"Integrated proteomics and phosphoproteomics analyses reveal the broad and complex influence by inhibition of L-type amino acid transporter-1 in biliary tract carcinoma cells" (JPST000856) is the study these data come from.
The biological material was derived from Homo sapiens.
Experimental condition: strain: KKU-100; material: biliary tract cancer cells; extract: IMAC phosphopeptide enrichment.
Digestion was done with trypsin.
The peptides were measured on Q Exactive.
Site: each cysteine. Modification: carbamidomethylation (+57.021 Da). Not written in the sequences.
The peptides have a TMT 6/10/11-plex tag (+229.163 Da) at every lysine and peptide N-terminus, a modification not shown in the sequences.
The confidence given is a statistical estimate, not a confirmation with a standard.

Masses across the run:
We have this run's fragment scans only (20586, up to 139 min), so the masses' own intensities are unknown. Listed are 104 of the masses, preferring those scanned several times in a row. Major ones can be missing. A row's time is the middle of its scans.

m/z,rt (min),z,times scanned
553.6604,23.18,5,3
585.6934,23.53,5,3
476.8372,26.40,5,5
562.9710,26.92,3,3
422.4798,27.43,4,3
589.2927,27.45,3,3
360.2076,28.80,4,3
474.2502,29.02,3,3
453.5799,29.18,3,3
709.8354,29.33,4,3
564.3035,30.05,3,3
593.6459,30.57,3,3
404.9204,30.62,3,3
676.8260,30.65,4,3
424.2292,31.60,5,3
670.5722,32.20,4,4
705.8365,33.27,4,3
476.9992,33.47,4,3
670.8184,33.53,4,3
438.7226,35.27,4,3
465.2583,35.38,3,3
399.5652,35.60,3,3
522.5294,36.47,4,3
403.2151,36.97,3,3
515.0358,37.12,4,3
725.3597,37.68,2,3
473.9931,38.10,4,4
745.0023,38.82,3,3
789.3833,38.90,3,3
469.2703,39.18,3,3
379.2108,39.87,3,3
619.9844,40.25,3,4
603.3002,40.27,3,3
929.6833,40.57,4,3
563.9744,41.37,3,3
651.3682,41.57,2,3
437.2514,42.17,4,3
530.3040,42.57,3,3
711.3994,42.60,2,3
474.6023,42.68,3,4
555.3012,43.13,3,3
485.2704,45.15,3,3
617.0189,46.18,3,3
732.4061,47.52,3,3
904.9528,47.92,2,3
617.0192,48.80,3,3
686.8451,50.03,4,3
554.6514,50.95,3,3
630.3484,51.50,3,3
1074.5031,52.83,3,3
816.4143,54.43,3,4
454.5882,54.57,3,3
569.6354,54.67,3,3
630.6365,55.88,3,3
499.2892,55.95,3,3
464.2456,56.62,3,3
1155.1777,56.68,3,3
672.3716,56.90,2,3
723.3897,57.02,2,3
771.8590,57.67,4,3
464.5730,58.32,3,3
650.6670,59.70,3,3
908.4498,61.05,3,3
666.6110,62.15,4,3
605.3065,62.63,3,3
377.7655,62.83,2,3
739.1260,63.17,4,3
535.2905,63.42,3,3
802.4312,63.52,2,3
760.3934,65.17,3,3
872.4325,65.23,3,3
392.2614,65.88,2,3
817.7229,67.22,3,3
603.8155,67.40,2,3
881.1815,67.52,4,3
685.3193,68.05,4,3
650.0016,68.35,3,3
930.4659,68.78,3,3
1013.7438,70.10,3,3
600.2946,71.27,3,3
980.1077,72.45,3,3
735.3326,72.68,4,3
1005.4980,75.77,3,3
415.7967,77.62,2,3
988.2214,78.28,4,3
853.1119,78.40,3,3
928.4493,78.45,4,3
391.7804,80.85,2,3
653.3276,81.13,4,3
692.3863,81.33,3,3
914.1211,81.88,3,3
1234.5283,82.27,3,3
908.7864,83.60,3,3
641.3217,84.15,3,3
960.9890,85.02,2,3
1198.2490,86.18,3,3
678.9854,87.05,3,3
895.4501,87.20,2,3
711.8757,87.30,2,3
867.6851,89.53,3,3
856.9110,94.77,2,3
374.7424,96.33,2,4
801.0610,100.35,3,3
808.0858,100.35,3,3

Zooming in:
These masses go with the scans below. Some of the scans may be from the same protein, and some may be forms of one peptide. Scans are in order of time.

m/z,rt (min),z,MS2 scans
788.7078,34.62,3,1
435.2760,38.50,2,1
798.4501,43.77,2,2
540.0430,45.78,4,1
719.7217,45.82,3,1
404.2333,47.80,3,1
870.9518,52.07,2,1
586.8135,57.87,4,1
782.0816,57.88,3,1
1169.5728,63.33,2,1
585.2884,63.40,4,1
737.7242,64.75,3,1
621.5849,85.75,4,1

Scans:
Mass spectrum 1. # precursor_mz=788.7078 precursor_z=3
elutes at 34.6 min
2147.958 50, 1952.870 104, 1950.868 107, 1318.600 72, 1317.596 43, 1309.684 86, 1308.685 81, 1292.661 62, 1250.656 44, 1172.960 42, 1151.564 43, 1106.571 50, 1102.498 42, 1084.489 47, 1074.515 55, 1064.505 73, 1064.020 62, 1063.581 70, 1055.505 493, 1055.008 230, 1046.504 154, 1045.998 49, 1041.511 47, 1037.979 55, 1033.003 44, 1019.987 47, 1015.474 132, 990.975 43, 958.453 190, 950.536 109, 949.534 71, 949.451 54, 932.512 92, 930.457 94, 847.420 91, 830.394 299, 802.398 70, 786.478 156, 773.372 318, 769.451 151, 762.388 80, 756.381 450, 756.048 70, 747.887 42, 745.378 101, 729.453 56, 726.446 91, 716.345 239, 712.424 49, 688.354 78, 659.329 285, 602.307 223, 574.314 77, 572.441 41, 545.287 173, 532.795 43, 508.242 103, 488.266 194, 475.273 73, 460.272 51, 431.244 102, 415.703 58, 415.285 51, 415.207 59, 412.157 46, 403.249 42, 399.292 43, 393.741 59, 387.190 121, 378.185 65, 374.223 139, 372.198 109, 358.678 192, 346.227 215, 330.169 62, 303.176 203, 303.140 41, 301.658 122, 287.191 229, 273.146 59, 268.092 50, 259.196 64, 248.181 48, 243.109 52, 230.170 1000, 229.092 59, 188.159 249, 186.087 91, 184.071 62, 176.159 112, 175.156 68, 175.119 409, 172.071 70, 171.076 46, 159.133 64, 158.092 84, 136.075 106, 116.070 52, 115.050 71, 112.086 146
Ion assignments:
175.12	y1 +R
303.18	y2 +Q
287.19	b1 +G
374.22	b2 +S
431.24	b3 +G
488.27	b4 +G
545.29	b5 +G
602.31	b6 +G
659.33	b7 +G
716.35	b8 +G
773.37	b9 +G
830.39	b10 +G
958.45	b11 +Q
1015.47	b12 +G
1102.50	b13 +S
1317.60	b15 +TN
158.09	y1-17
372.20	y3-98
729.45	y4-98
786.48	y5-98
393.74	y5-98^2
949.53	y6-98
475.27	y6-98^2
1063.58	y7-98
1308.69	y10-98
1084.49	b13-18
1046.50	b20-98^2
259.20	a1
346.23	a2
403.25	a3
460.27	a4
574.31	a6
688.35	a8
745.38	a9
802.40	a10
930.46	a11
1074.52	a13
756.05	precursor-98^3
115.05	int GG
172.07	int GGG
186.09	int GQ
229.09	int GGGG
243.11	int GGQ
415.29	int GK
112.09	imm(R-17)
136.08	imm(Y)
230.17	whole tag
1309.68	y10-98 13C
Proposed peptides:
1) GSGGGGGGGGQGSTNYGKS[Phospho]QR (99%)

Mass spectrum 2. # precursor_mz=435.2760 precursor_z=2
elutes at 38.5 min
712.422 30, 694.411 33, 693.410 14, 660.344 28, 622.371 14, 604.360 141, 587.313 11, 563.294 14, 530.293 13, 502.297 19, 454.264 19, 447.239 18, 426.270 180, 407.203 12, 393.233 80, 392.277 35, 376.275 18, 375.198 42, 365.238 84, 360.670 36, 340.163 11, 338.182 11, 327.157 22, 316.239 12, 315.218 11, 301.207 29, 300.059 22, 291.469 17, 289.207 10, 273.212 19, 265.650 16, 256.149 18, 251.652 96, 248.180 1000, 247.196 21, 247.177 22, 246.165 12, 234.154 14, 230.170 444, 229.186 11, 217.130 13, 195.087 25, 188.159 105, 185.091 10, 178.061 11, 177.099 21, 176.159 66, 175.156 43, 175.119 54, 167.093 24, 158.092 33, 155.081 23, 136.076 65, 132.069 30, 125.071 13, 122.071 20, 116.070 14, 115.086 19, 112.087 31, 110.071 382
Ion assignments: no ion series assigned
Proposed peptides: no peptide assigned

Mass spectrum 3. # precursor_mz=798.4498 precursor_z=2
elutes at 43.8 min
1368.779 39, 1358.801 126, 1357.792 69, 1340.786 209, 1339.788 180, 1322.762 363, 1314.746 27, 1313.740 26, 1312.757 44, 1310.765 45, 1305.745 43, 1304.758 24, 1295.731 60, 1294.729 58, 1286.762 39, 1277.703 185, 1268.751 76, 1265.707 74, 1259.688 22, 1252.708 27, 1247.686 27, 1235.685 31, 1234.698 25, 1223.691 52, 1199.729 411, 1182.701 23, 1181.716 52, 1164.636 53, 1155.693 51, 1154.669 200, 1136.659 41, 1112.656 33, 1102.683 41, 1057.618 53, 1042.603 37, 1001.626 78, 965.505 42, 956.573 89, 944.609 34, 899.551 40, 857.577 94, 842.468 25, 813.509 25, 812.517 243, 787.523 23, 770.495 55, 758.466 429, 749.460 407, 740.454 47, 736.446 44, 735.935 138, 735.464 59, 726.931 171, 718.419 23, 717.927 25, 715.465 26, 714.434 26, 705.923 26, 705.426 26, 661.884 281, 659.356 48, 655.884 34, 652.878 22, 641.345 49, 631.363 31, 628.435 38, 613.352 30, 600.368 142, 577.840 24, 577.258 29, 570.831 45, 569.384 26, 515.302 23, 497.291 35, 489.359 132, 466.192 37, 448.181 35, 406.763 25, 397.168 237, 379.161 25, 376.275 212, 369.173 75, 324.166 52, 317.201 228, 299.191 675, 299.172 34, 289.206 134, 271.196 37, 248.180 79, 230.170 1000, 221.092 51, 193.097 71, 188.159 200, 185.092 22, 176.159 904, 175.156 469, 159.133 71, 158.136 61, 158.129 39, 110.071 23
Ion assignments: no ion series assigned
Proposed peptides: no confident match

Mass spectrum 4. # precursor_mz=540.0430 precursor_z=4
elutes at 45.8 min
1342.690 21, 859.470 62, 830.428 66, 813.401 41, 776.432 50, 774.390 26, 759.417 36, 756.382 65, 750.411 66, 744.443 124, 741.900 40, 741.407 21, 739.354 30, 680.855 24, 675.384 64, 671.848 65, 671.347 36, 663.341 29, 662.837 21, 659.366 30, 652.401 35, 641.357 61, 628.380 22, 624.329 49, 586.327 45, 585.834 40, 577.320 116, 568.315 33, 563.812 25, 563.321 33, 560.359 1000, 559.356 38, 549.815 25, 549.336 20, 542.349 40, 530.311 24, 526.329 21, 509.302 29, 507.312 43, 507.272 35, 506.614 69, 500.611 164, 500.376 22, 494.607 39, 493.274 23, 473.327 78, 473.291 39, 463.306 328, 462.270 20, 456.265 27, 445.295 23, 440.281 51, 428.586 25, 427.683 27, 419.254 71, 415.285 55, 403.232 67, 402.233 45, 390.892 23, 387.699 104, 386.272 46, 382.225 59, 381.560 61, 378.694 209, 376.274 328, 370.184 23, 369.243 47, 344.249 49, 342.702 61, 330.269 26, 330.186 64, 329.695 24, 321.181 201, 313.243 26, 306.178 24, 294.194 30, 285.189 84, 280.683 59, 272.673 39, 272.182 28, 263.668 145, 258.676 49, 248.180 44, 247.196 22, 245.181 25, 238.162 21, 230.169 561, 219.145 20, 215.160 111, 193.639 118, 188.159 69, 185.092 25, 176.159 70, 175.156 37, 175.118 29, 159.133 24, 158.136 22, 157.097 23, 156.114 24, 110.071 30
Ion assignments:
376.27	y1 +K
463.31	y2 +S
560.36	y3 +P
280.68	y3^2
675.38	y4 +D
776.43	y5 +T
652.40	y8^2 +GKL
386.27	b1 +R
193.64	b1^2
427.68	b5^2
445.30	y2-18
542.35	y3-18
440.28	b2-17
526.33	b3-98
263.67	b3-98^2
641.36	b4-98
321.18	b4-98^2
756.38	b5-98
378.69	b5-98^2
813.40	b6-98
585.83	b7-98^2
750.41	b10-98^2
157.10	int PS-28
185.09	int PS
415.29	int GK
530.31	int DGK
230.17	whole tag
Proposed peptides:
1) RAS[Phospho]DDGKLTDPSK (99%)

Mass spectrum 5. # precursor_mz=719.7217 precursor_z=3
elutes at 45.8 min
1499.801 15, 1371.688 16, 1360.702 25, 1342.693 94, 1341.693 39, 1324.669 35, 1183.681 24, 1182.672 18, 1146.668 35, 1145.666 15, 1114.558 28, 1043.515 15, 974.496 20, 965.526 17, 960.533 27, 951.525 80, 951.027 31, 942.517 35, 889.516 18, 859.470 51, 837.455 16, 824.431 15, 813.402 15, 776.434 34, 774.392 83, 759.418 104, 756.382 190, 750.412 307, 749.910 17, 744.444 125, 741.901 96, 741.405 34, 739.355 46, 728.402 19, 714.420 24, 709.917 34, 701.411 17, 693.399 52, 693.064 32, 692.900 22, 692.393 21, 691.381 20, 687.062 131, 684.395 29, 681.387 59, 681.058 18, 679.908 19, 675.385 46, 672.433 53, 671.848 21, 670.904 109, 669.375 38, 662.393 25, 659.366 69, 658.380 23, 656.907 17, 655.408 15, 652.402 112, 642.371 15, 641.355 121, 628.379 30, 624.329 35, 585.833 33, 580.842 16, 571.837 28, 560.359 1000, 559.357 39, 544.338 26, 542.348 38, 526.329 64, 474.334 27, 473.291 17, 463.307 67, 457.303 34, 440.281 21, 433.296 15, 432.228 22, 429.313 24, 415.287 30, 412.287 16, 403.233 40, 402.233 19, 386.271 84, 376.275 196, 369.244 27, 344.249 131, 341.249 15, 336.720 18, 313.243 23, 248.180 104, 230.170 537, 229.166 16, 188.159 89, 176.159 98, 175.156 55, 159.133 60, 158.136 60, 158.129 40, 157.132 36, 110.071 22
The same neutral mass as scan 4, at another charge and at about the same time. Recurring here: that scan's b1, y1, y2, y3, y4, y5 and y8^2.
Ion assignments:
376.28	y1 +K
463.31	y2 +S
560.36	y3 +P
675.39	y4 +D
776.43	y5 +T
889.52	y6 +L
652.40	y8^2 +GK
709.92	y9^2 +D
386.27	b1 +R
457.30	b2 +A
542.35	y3-18
837.46	y12-98^2
440.28	b2-17
526.33	b3-98
641.36	b4-98
756.38	b5-98
813.40	b6-98
585.83	b7-98^2
642.37	b8-98^2
692.90	b9-98^2
750.41	b10-98^2
429.31	a2
687.06	precursor-98^3
415.29	int GK
230.17	whole tag
Proposed peptides:
1) RAS[Phospho]DDGKLTDPSK (99%)

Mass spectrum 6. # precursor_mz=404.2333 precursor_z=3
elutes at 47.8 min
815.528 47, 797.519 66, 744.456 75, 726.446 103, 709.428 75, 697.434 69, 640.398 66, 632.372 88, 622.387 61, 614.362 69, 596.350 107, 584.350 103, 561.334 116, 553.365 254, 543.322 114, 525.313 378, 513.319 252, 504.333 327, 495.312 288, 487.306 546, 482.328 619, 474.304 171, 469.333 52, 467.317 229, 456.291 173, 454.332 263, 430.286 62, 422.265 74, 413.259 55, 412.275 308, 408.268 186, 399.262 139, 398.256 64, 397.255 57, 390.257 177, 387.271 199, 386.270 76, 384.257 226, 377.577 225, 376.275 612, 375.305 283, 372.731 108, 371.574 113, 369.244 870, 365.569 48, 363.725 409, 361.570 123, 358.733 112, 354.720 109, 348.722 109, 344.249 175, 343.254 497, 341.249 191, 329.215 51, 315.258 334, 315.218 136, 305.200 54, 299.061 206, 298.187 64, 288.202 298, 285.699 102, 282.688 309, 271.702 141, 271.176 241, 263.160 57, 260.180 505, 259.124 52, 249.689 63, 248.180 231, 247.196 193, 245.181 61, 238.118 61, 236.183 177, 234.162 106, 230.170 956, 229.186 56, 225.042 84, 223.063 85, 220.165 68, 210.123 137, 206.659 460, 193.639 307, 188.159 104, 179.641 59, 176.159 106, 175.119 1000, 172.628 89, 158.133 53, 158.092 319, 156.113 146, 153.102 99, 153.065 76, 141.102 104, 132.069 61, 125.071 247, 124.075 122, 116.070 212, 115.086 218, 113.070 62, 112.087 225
Ion assignments:
175.12	y1 +R
288.20	y2 +L
387.27	y3 +V
238.12	y6^3 +ASS[Phospho]
386.27	b1 +R
193.64	b1^2
285.70	b3^2 +LA
329.22	b4^2 +S
158.09	y1-17
271.18	y2-17
456.29	y4-98
543.32	y5-98
614.36	y6-98
482.33	b2-17
553.37	b3-17
640.40	b4-17
726.45	b5-98
363.73	b5-98^2
413.26	b6-98^2
371.57	precursor-98^3
112.09	imm(R-17)
230.17	whole tag
Proposed peptides:
1) RLASS[Phospho]VLR (85%)
2) RLAS[Phospho]SVLR (15%)
Too few site-determining ions to place the modification firmly.

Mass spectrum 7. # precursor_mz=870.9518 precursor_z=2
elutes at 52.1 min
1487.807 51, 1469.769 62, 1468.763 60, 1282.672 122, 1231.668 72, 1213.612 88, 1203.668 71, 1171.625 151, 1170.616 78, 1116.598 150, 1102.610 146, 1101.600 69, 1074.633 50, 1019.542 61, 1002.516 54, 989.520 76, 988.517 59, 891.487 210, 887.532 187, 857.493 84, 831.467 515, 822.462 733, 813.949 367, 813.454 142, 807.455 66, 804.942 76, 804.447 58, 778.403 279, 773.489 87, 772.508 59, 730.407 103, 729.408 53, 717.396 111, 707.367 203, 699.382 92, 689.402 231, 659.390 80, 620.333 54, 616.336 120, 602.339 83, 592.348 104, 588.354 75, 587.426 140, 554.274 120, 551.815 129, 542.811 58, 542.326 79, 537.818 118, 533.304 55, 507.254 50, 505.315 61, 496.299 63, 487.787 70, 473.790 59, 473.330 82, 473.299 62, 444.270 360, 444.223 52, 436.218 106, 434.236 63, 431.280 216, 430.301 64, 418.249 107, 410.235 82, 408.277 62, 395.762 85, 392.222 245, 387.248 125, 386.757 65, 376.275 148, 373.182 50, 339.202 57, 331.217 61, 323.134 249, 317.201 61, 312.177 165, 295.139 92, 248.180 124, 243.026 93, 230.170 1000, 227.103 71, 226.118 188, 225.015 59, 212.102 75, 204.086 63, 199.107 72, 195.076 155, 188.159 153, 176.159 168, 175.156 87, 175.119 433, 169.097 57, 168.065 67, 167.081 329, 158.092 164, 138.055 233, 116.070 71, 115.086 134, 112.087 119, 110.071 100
Ion assignments:
175.12	y1 +R
988.52	y12
1101.60	y13 +L
317.20	b1 +S
473.30	b2 +R
158.09	y1-17
373.18	y4-17
444.22	y5-17
1170.62	y14-98
542.33	b3-98
699.38	b14-98^2
112.09	imm(R-17)
230.17	whole tag
Proposed peptides:
1) SRS[Phospho]LGGAVGSVASGAR (90%)

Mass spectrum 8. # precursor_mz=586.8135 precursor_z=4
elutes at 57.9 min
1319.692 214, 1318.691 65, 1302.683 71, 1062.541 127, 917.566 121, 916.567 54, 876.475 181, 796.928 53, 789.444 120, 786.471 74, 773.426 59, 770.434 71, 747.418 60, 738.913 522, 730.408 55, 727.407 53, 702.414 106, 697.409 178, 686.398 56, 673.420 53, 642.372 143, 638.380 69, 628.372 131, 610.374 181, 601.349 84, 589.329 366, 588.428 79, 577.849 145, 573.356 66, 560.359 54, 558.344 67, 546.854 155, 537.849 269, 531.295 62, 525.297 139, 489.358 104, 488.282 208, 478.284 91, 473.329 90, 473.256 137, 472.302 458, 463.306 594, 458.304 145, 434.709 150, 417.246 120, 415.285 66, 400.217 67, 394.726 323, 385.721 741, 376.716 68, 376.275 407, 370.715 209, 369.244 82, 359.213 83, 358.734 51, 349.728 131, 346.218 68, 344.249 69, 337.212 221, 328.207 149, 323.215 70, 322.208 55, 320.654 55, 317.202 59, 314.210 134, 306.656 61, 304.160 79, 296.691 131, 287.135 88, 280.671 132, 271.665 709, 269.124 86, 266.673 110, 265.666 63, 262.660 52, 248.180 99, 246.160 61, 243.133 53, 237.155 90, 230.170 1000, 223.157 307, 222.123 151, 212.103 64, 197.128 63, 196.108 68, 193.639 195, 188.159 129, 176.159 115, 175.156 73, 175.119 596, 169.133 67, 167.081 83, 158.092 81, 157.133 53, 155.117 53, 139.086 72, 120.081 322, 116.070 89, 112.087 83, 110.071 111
Ion assignments:
175.12	y1 +R
304.16	y2 +E
417.25	y3 +L
488.28	y4 +A
589.33	y5 +T
702.41	y6 +L
789.44	y7 +S
876.48	y8 +S
1062.54	y10 +GE
738.91	y12^2 +GK
193.64	b1^2 +R
237.16	b2^2 +S
320.65	b3^2 +S[Phospho]
434.71	b5^2 +LN[Deamidated]
158.09	y1-17
287.14	y2-17
400.22	y3-17
271.67	b3-98^2
328.21	b4-98^2
770.43	b5-98
385.72	b5-98^2
601.35	int GKGE
112.09	imm(R-17)
230.17	whole tag
Proposed peptides:
1) RSS[Phospho]LN[Deamidated]GKGESSLTALER (90%)

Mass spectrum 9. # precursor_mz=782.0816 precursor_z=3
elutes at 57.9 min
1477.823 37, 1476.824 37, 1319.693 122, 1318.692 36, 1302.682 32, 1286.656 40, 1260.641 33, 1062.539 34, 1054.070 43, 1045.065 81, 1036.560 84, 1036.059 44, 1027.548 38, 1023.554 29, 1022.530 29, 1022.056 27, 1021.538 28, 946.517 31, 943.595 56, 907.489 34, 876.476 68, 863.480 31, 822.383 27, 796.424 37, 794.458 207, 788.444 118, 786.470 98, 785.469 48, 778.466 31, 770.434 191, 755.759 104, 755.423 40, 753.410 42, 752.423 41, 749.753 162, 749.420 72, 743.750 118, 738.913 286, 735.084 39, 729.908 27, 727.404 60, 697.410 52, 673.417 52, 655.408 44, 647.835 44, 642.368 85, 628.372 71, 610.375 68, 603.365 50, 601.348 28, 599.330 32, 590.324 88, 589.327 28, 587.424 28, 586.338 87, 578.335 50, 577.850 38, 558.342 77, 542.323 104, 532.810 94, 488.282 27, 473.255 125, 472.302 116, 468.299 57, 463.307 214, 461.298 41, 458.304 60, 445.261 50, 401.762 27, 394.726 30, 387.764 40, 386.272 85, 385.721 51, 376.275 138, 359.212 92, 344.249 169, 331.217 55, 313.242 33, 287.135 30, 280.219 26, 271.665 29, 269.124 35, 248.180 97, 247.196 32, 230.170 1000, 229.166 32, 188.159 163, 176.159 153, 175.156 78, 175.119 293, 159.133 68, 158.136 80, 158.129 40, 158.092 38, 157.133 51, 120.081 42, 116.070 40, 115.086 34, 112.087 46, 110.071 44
Same neutral mass as scan 8, at another charge and at about the same time. A modification may sit on another residue here, which would move the fragments between the two sites. Shared peaks include scan 8's y1, y4, y5, y8, y10 and y12^2.
Ion assignments:
175.12	y1 +R
488.28	y4 +ALE
589.33	y5 +T
876.48	y8 +SSL
1062.54	y10 +GE
1476.82	y12 +GK
738.91	y12^2
796.42	y13^2 +N[Deamidated]
386.27	b1 +R
158.09	y1-17
287.14	y2-17
729.91	y12-18^2
542.32	b3-98
271.67	b3-98^2
655.41	b4-98
770.43	b5-98
385.72	b5-98^2
1036.56	b16-98^2
749.42	precursor-98^3
601.35	int GKGE
112.09	imm(R-17)
230.17	whole tag
749.75	precursor-98^3 13C
1477.82	y12 13C
Proposed peptides:
1) RS[Phospho]SLN[Deamidated]GKGESSLTALER (90%)

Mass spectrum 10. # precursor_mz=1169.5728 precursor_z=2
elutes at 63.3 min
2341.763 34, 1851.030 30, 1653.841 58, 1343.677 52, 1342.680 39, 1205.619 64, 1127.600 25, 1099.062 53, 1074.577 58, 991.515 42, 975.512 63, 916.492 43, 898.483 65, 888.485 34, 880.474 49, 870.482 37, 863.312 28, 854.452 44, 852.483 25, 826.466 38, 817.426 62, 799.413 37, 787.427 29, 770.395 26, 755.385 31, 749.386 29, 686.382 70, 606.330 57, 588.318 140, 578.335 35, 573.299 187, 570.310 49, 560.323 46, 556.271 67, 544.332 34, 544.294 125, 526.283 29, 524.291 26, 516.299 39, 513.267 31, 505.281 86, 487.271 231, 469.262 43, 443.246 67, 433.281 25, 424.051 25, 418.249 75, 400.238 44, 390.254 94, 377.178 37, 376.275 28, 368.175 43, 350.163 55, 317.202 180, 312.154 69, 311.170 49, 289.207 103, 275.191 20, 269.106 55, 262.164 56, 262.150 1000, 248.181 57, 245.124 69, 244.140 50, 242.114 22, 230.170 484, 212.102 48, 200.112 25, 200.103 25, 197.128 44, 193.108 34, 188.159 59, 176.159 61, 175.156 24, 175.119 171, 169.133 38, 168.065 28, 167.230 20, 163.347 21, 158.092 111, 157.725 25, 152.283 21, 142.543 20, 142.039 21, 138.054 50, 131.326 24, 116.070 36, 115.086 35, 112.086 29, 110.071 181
Ion assignments:
175.12	y1 +R
262.15	y2 +S
377.18	y3 +D
573.30	y5 +PV
686.38	y6 +L
787.43	y7 +T
888.49	y8 +T
975.51	y9 +S
1074.58	y10 +V
1205.62	y11 +M
1342.68	y12 +H
317.20	b1 +S
418.25	b2 +T
505.28	b3 +S
158.09	y1-17
244.14	y2-18
245.12	y2-17
556.27	y5-17
400.24	b2-18
487.27	b3-18
588.32	b4-98
799.41	b6-98
898.48	b7-98
289.21	a1
390.25	a2
169.13	int PV-28
197.13	int PV
212.10	int PN
269.11	int HM
311.17	int PNV
312.15	int PVD
368.18	int VHM
110.07	imm(H)
112.09	imm(R-17)
230.17	whole tag
1343.68	y12 13C
Proposed peptides:
1) STST[Phospho]PNVHMVSTTLPVDSR (98%)

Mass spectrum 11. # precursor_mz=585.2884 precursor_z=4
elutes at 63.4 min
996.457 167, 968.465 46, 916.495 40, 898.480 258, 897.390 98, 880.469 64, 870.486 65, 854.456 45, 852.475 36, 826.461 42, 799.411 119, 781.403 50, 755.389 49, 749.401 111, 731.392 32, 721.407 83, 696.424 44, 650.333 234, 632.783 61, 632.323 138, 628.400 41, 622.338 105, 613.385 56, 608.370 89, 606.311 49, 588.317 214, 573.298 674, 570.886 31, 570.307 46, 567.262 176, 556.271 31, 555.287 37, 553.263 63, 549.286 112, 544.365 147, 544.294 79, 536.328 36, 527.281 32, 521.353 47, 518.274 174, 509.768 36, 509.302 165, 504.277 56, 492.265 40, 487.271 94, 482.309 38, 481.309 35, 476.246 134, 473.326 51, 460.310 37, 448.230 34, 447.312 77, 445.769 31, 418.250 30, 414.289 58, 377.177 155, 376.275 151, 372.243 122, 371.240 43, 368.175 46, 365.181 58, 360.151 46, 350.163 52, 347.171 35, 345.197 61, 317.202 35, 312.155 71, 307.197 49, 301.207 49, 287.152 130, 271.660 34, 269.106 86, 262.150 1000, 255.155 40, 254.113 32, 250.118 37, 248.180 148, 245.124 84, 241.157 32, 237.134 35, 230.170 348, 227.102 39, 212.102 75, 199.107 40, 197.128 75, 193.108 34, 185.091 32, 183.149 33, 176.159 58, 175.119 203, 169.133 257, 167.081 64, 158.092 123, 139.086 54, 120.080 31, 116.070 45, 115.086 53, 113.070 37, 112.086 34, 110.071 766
Same neutral mass as scan 10, at another charge and at about the same time. The peaks in common include that scan's b1, b2, y1, y2, y3 and y5.
Ion assignments:
175.12	y1 +R
262.15	y2 +S
377.18	y3 +D
476.25	y4 +V
573.30	y5 +P
287.15	y5^2
448.23	y12^3
317.20	b1 +S
418.25	b2 +T
897.39	b6
996.46	b7 +V
567.26	b8^2 +H
632.78	b9^2 +M
158.09	y1-17
245.12	y2-17
360.15	y3-17
555.29	y5-18
556.27	y5-17
487.27	b3-18
588.32	b4-98
799.41	b6-98
898.48	b7-98
518.27	b8-98^2
968.47	a7
169.13	int PV-28
197.13	int PV
212.10	int PN
237.13	int VH
269.11	int HM
312.16	int PVD
368.18	int VHM
110.07	imm(H)
112.09	imm(R-17)
230.17	whole tag
Proposed peptides:
1) STST[Phospho]PNVHMVSTTLPVDSR (55%)
2) STS[Phospho]TPNVHMVSTTLPVDSR (40%)
Too few site-determining ions to place the modification firmly.

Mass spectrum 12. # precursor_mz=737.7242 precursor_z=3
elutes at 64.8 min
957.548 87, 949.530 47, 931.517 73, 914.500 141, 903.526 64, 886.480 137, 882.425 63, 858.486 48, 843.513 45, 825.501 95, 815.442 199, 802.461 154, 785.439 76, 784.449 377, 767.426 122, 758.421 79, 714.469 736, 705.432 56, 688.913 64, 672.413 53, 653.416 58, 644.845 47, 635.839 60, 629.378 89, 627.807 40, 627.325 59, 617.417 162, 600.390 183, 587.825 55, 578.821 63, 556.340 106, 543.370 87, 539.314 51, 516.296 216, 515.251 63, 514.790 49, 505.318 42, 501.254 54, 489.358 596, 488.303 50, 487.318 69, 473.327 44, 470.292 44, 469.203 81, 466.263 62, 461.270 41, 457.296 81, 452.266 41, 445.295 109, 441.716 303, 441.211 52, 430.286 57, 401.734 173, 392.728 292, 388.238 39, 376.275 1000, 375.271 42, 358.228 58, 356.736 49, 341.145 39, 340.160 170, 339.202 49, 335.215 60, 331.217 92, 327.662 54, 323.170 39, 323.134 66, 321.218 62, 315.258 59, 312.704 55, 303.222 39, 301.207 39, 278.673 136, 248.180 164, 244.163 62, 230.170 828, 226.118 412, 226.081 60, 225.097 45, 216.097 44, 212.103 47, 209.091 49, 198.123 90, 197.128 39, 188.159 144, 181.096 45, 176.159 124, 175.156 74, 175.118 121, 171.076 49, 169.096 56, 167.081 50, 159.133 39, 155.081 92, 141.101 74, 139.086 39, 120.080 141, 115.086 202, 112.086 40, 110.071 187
Ion assignments:
376.28	y1 +K
489.36	y2 +I
617.42	y3 +Q
714.47	y4 +P
843.51	y5 +E
957.55	y6 +N
331.22	b1 +T
487.32	b2 +R
244.16	b2^2
327.66	b3^2 +S[Phospho]
882.43	b5 +LD
441.72	b5^2
515.25	b6^2 +F
627.81	b8^2 +PQ
600.39	y3-17
825.50	y5-18
470.29	b2-17
556.34	b3-98
278.67	b3-98^2
335.22	b4-98^2
784.45	b5-98
392.73	b5-98^2
931.52	b6-98
466.26	b6-98^2
514.79	b7-98^2
578.82	b8-98^2
635.84	b9-98^2
303.22	a1
198.12	int PQ-28
226.12	int PQ
323.13	int NEP-18
339.20	int PQI
340.16	int PQN
341.15	int NEP
469.20	int PQNE
112.09	imm(R-17)
120.08	imm(F)
230.17	whole tag
Proposed peptides:
1) TRS[Phospho]LDFPQNEPQIK (99%)

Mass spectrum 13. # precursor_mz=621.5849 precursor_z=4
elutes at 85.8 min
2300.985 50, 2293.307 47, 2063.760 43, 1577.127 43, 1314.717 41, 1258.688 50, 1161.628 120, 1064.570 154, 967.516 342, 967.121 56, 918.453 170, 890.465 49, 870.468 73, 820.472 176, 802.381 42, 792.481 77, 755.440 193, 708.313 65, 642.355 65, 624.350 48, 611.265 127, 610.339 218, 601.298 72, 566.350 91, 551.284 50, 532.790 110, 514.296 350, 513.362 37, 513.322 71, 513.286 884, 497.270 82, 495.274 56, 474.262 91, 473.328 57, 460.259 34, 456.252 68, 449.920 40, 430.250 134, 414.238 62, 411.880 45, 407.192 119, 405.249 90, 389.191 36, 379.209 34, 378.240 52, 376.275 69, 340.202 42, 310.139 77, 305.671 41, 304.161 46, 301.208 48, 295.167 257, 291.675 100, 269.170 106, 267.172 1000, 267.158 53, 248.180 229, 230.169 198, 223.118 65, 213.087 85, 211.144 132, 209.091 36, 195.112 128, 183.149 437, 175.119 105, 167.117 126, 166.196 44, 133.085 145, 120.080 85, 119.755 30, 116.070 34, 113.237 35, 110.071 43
Ion assignments:
175.12	y1 +R
304.16	y2 +E
514.30	y4 +PL
642.36	y5 +Q
755.44	y6 +I
870.47	y7 +D
967.52	y8 +P
1064.57	y9 +P
532.79	y9^2
1161.63	y10 +P
1258.69	y11 +P
301.21	b1 +A
430.25	b2 +E
611.27	b3 +T[Phospho]
708.31	b4 +P
918.45	b6 +PL
497.27	y4-17
624.35	y5-18
513.29	b3-98
610.34	b4-98
820.47	b6-98
167.12	int PP-28
183.15	int PL-28
195.11	int PP
211.14	int PL
213.09	int PD
310.14	int PPD
405.25	int PPLP
407.19	int PPPD
551.28	int PPDIQ
601.30	int PPPPPD
230.17	whole tag
Proposed peptides:
1) AET[Phospho]PPLPIPPPPPDIQPLER (99%)

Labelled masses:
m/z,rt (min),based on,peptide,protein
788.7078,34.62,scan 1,GSGGGGGGGGQGSTNYGKS[Phospho]QR,HNRNPAB
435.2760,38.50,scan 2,unknown,-
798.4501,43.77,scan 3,unknown,-
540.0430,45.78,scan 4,RAS[Phospho]DDGKLTDPSK,RAF1
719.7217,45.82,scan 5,RAS[Phospho]DDGKLTDPSK,RAF1
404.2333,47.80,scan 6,RLASS[Phospho]VLR (site uncertain),RPL19
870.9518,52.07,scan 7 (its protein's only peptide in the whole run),SRS[Phospho]LGGAVGSVASGAR,ZNRF2 (rests on one peptide)
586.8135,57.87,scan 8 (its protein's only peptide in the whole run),RSS[Phospho]LN[Deamidated]GKGESSLTALER,CDCA2 (rests on one peptide)
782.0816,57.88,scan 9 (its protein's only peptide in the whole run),RS[Phospho]SLN[Deamidated]GKGESSLTALER,CDCA2 (rests on one peptide)
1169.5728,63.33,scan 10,STST[Phospho]PNVHMVSTTLPVDSR,RAF1
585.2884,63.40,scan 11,STST[Phospho]PNVHMVSTTLPVDSR (site uncertain),RAF1
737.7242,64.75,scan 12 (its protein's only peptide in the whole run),TRS[Phospho]LDFPQNEPQIK,SRFBP1 (rests on one peptide)
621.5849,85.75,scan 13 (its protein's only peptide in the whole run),AET[Phospho]PPLPIPPPPPDIQPLER,HOMEZ (rests on one peptide)

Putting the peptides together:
- Scans 4, 5, 10 and 11: 2 peptides of RAF proto-oncogene serine/threonine-protein kinase (RAF1, P04049). These scans cover residues 41-53 and 257-275 of its 648 residues.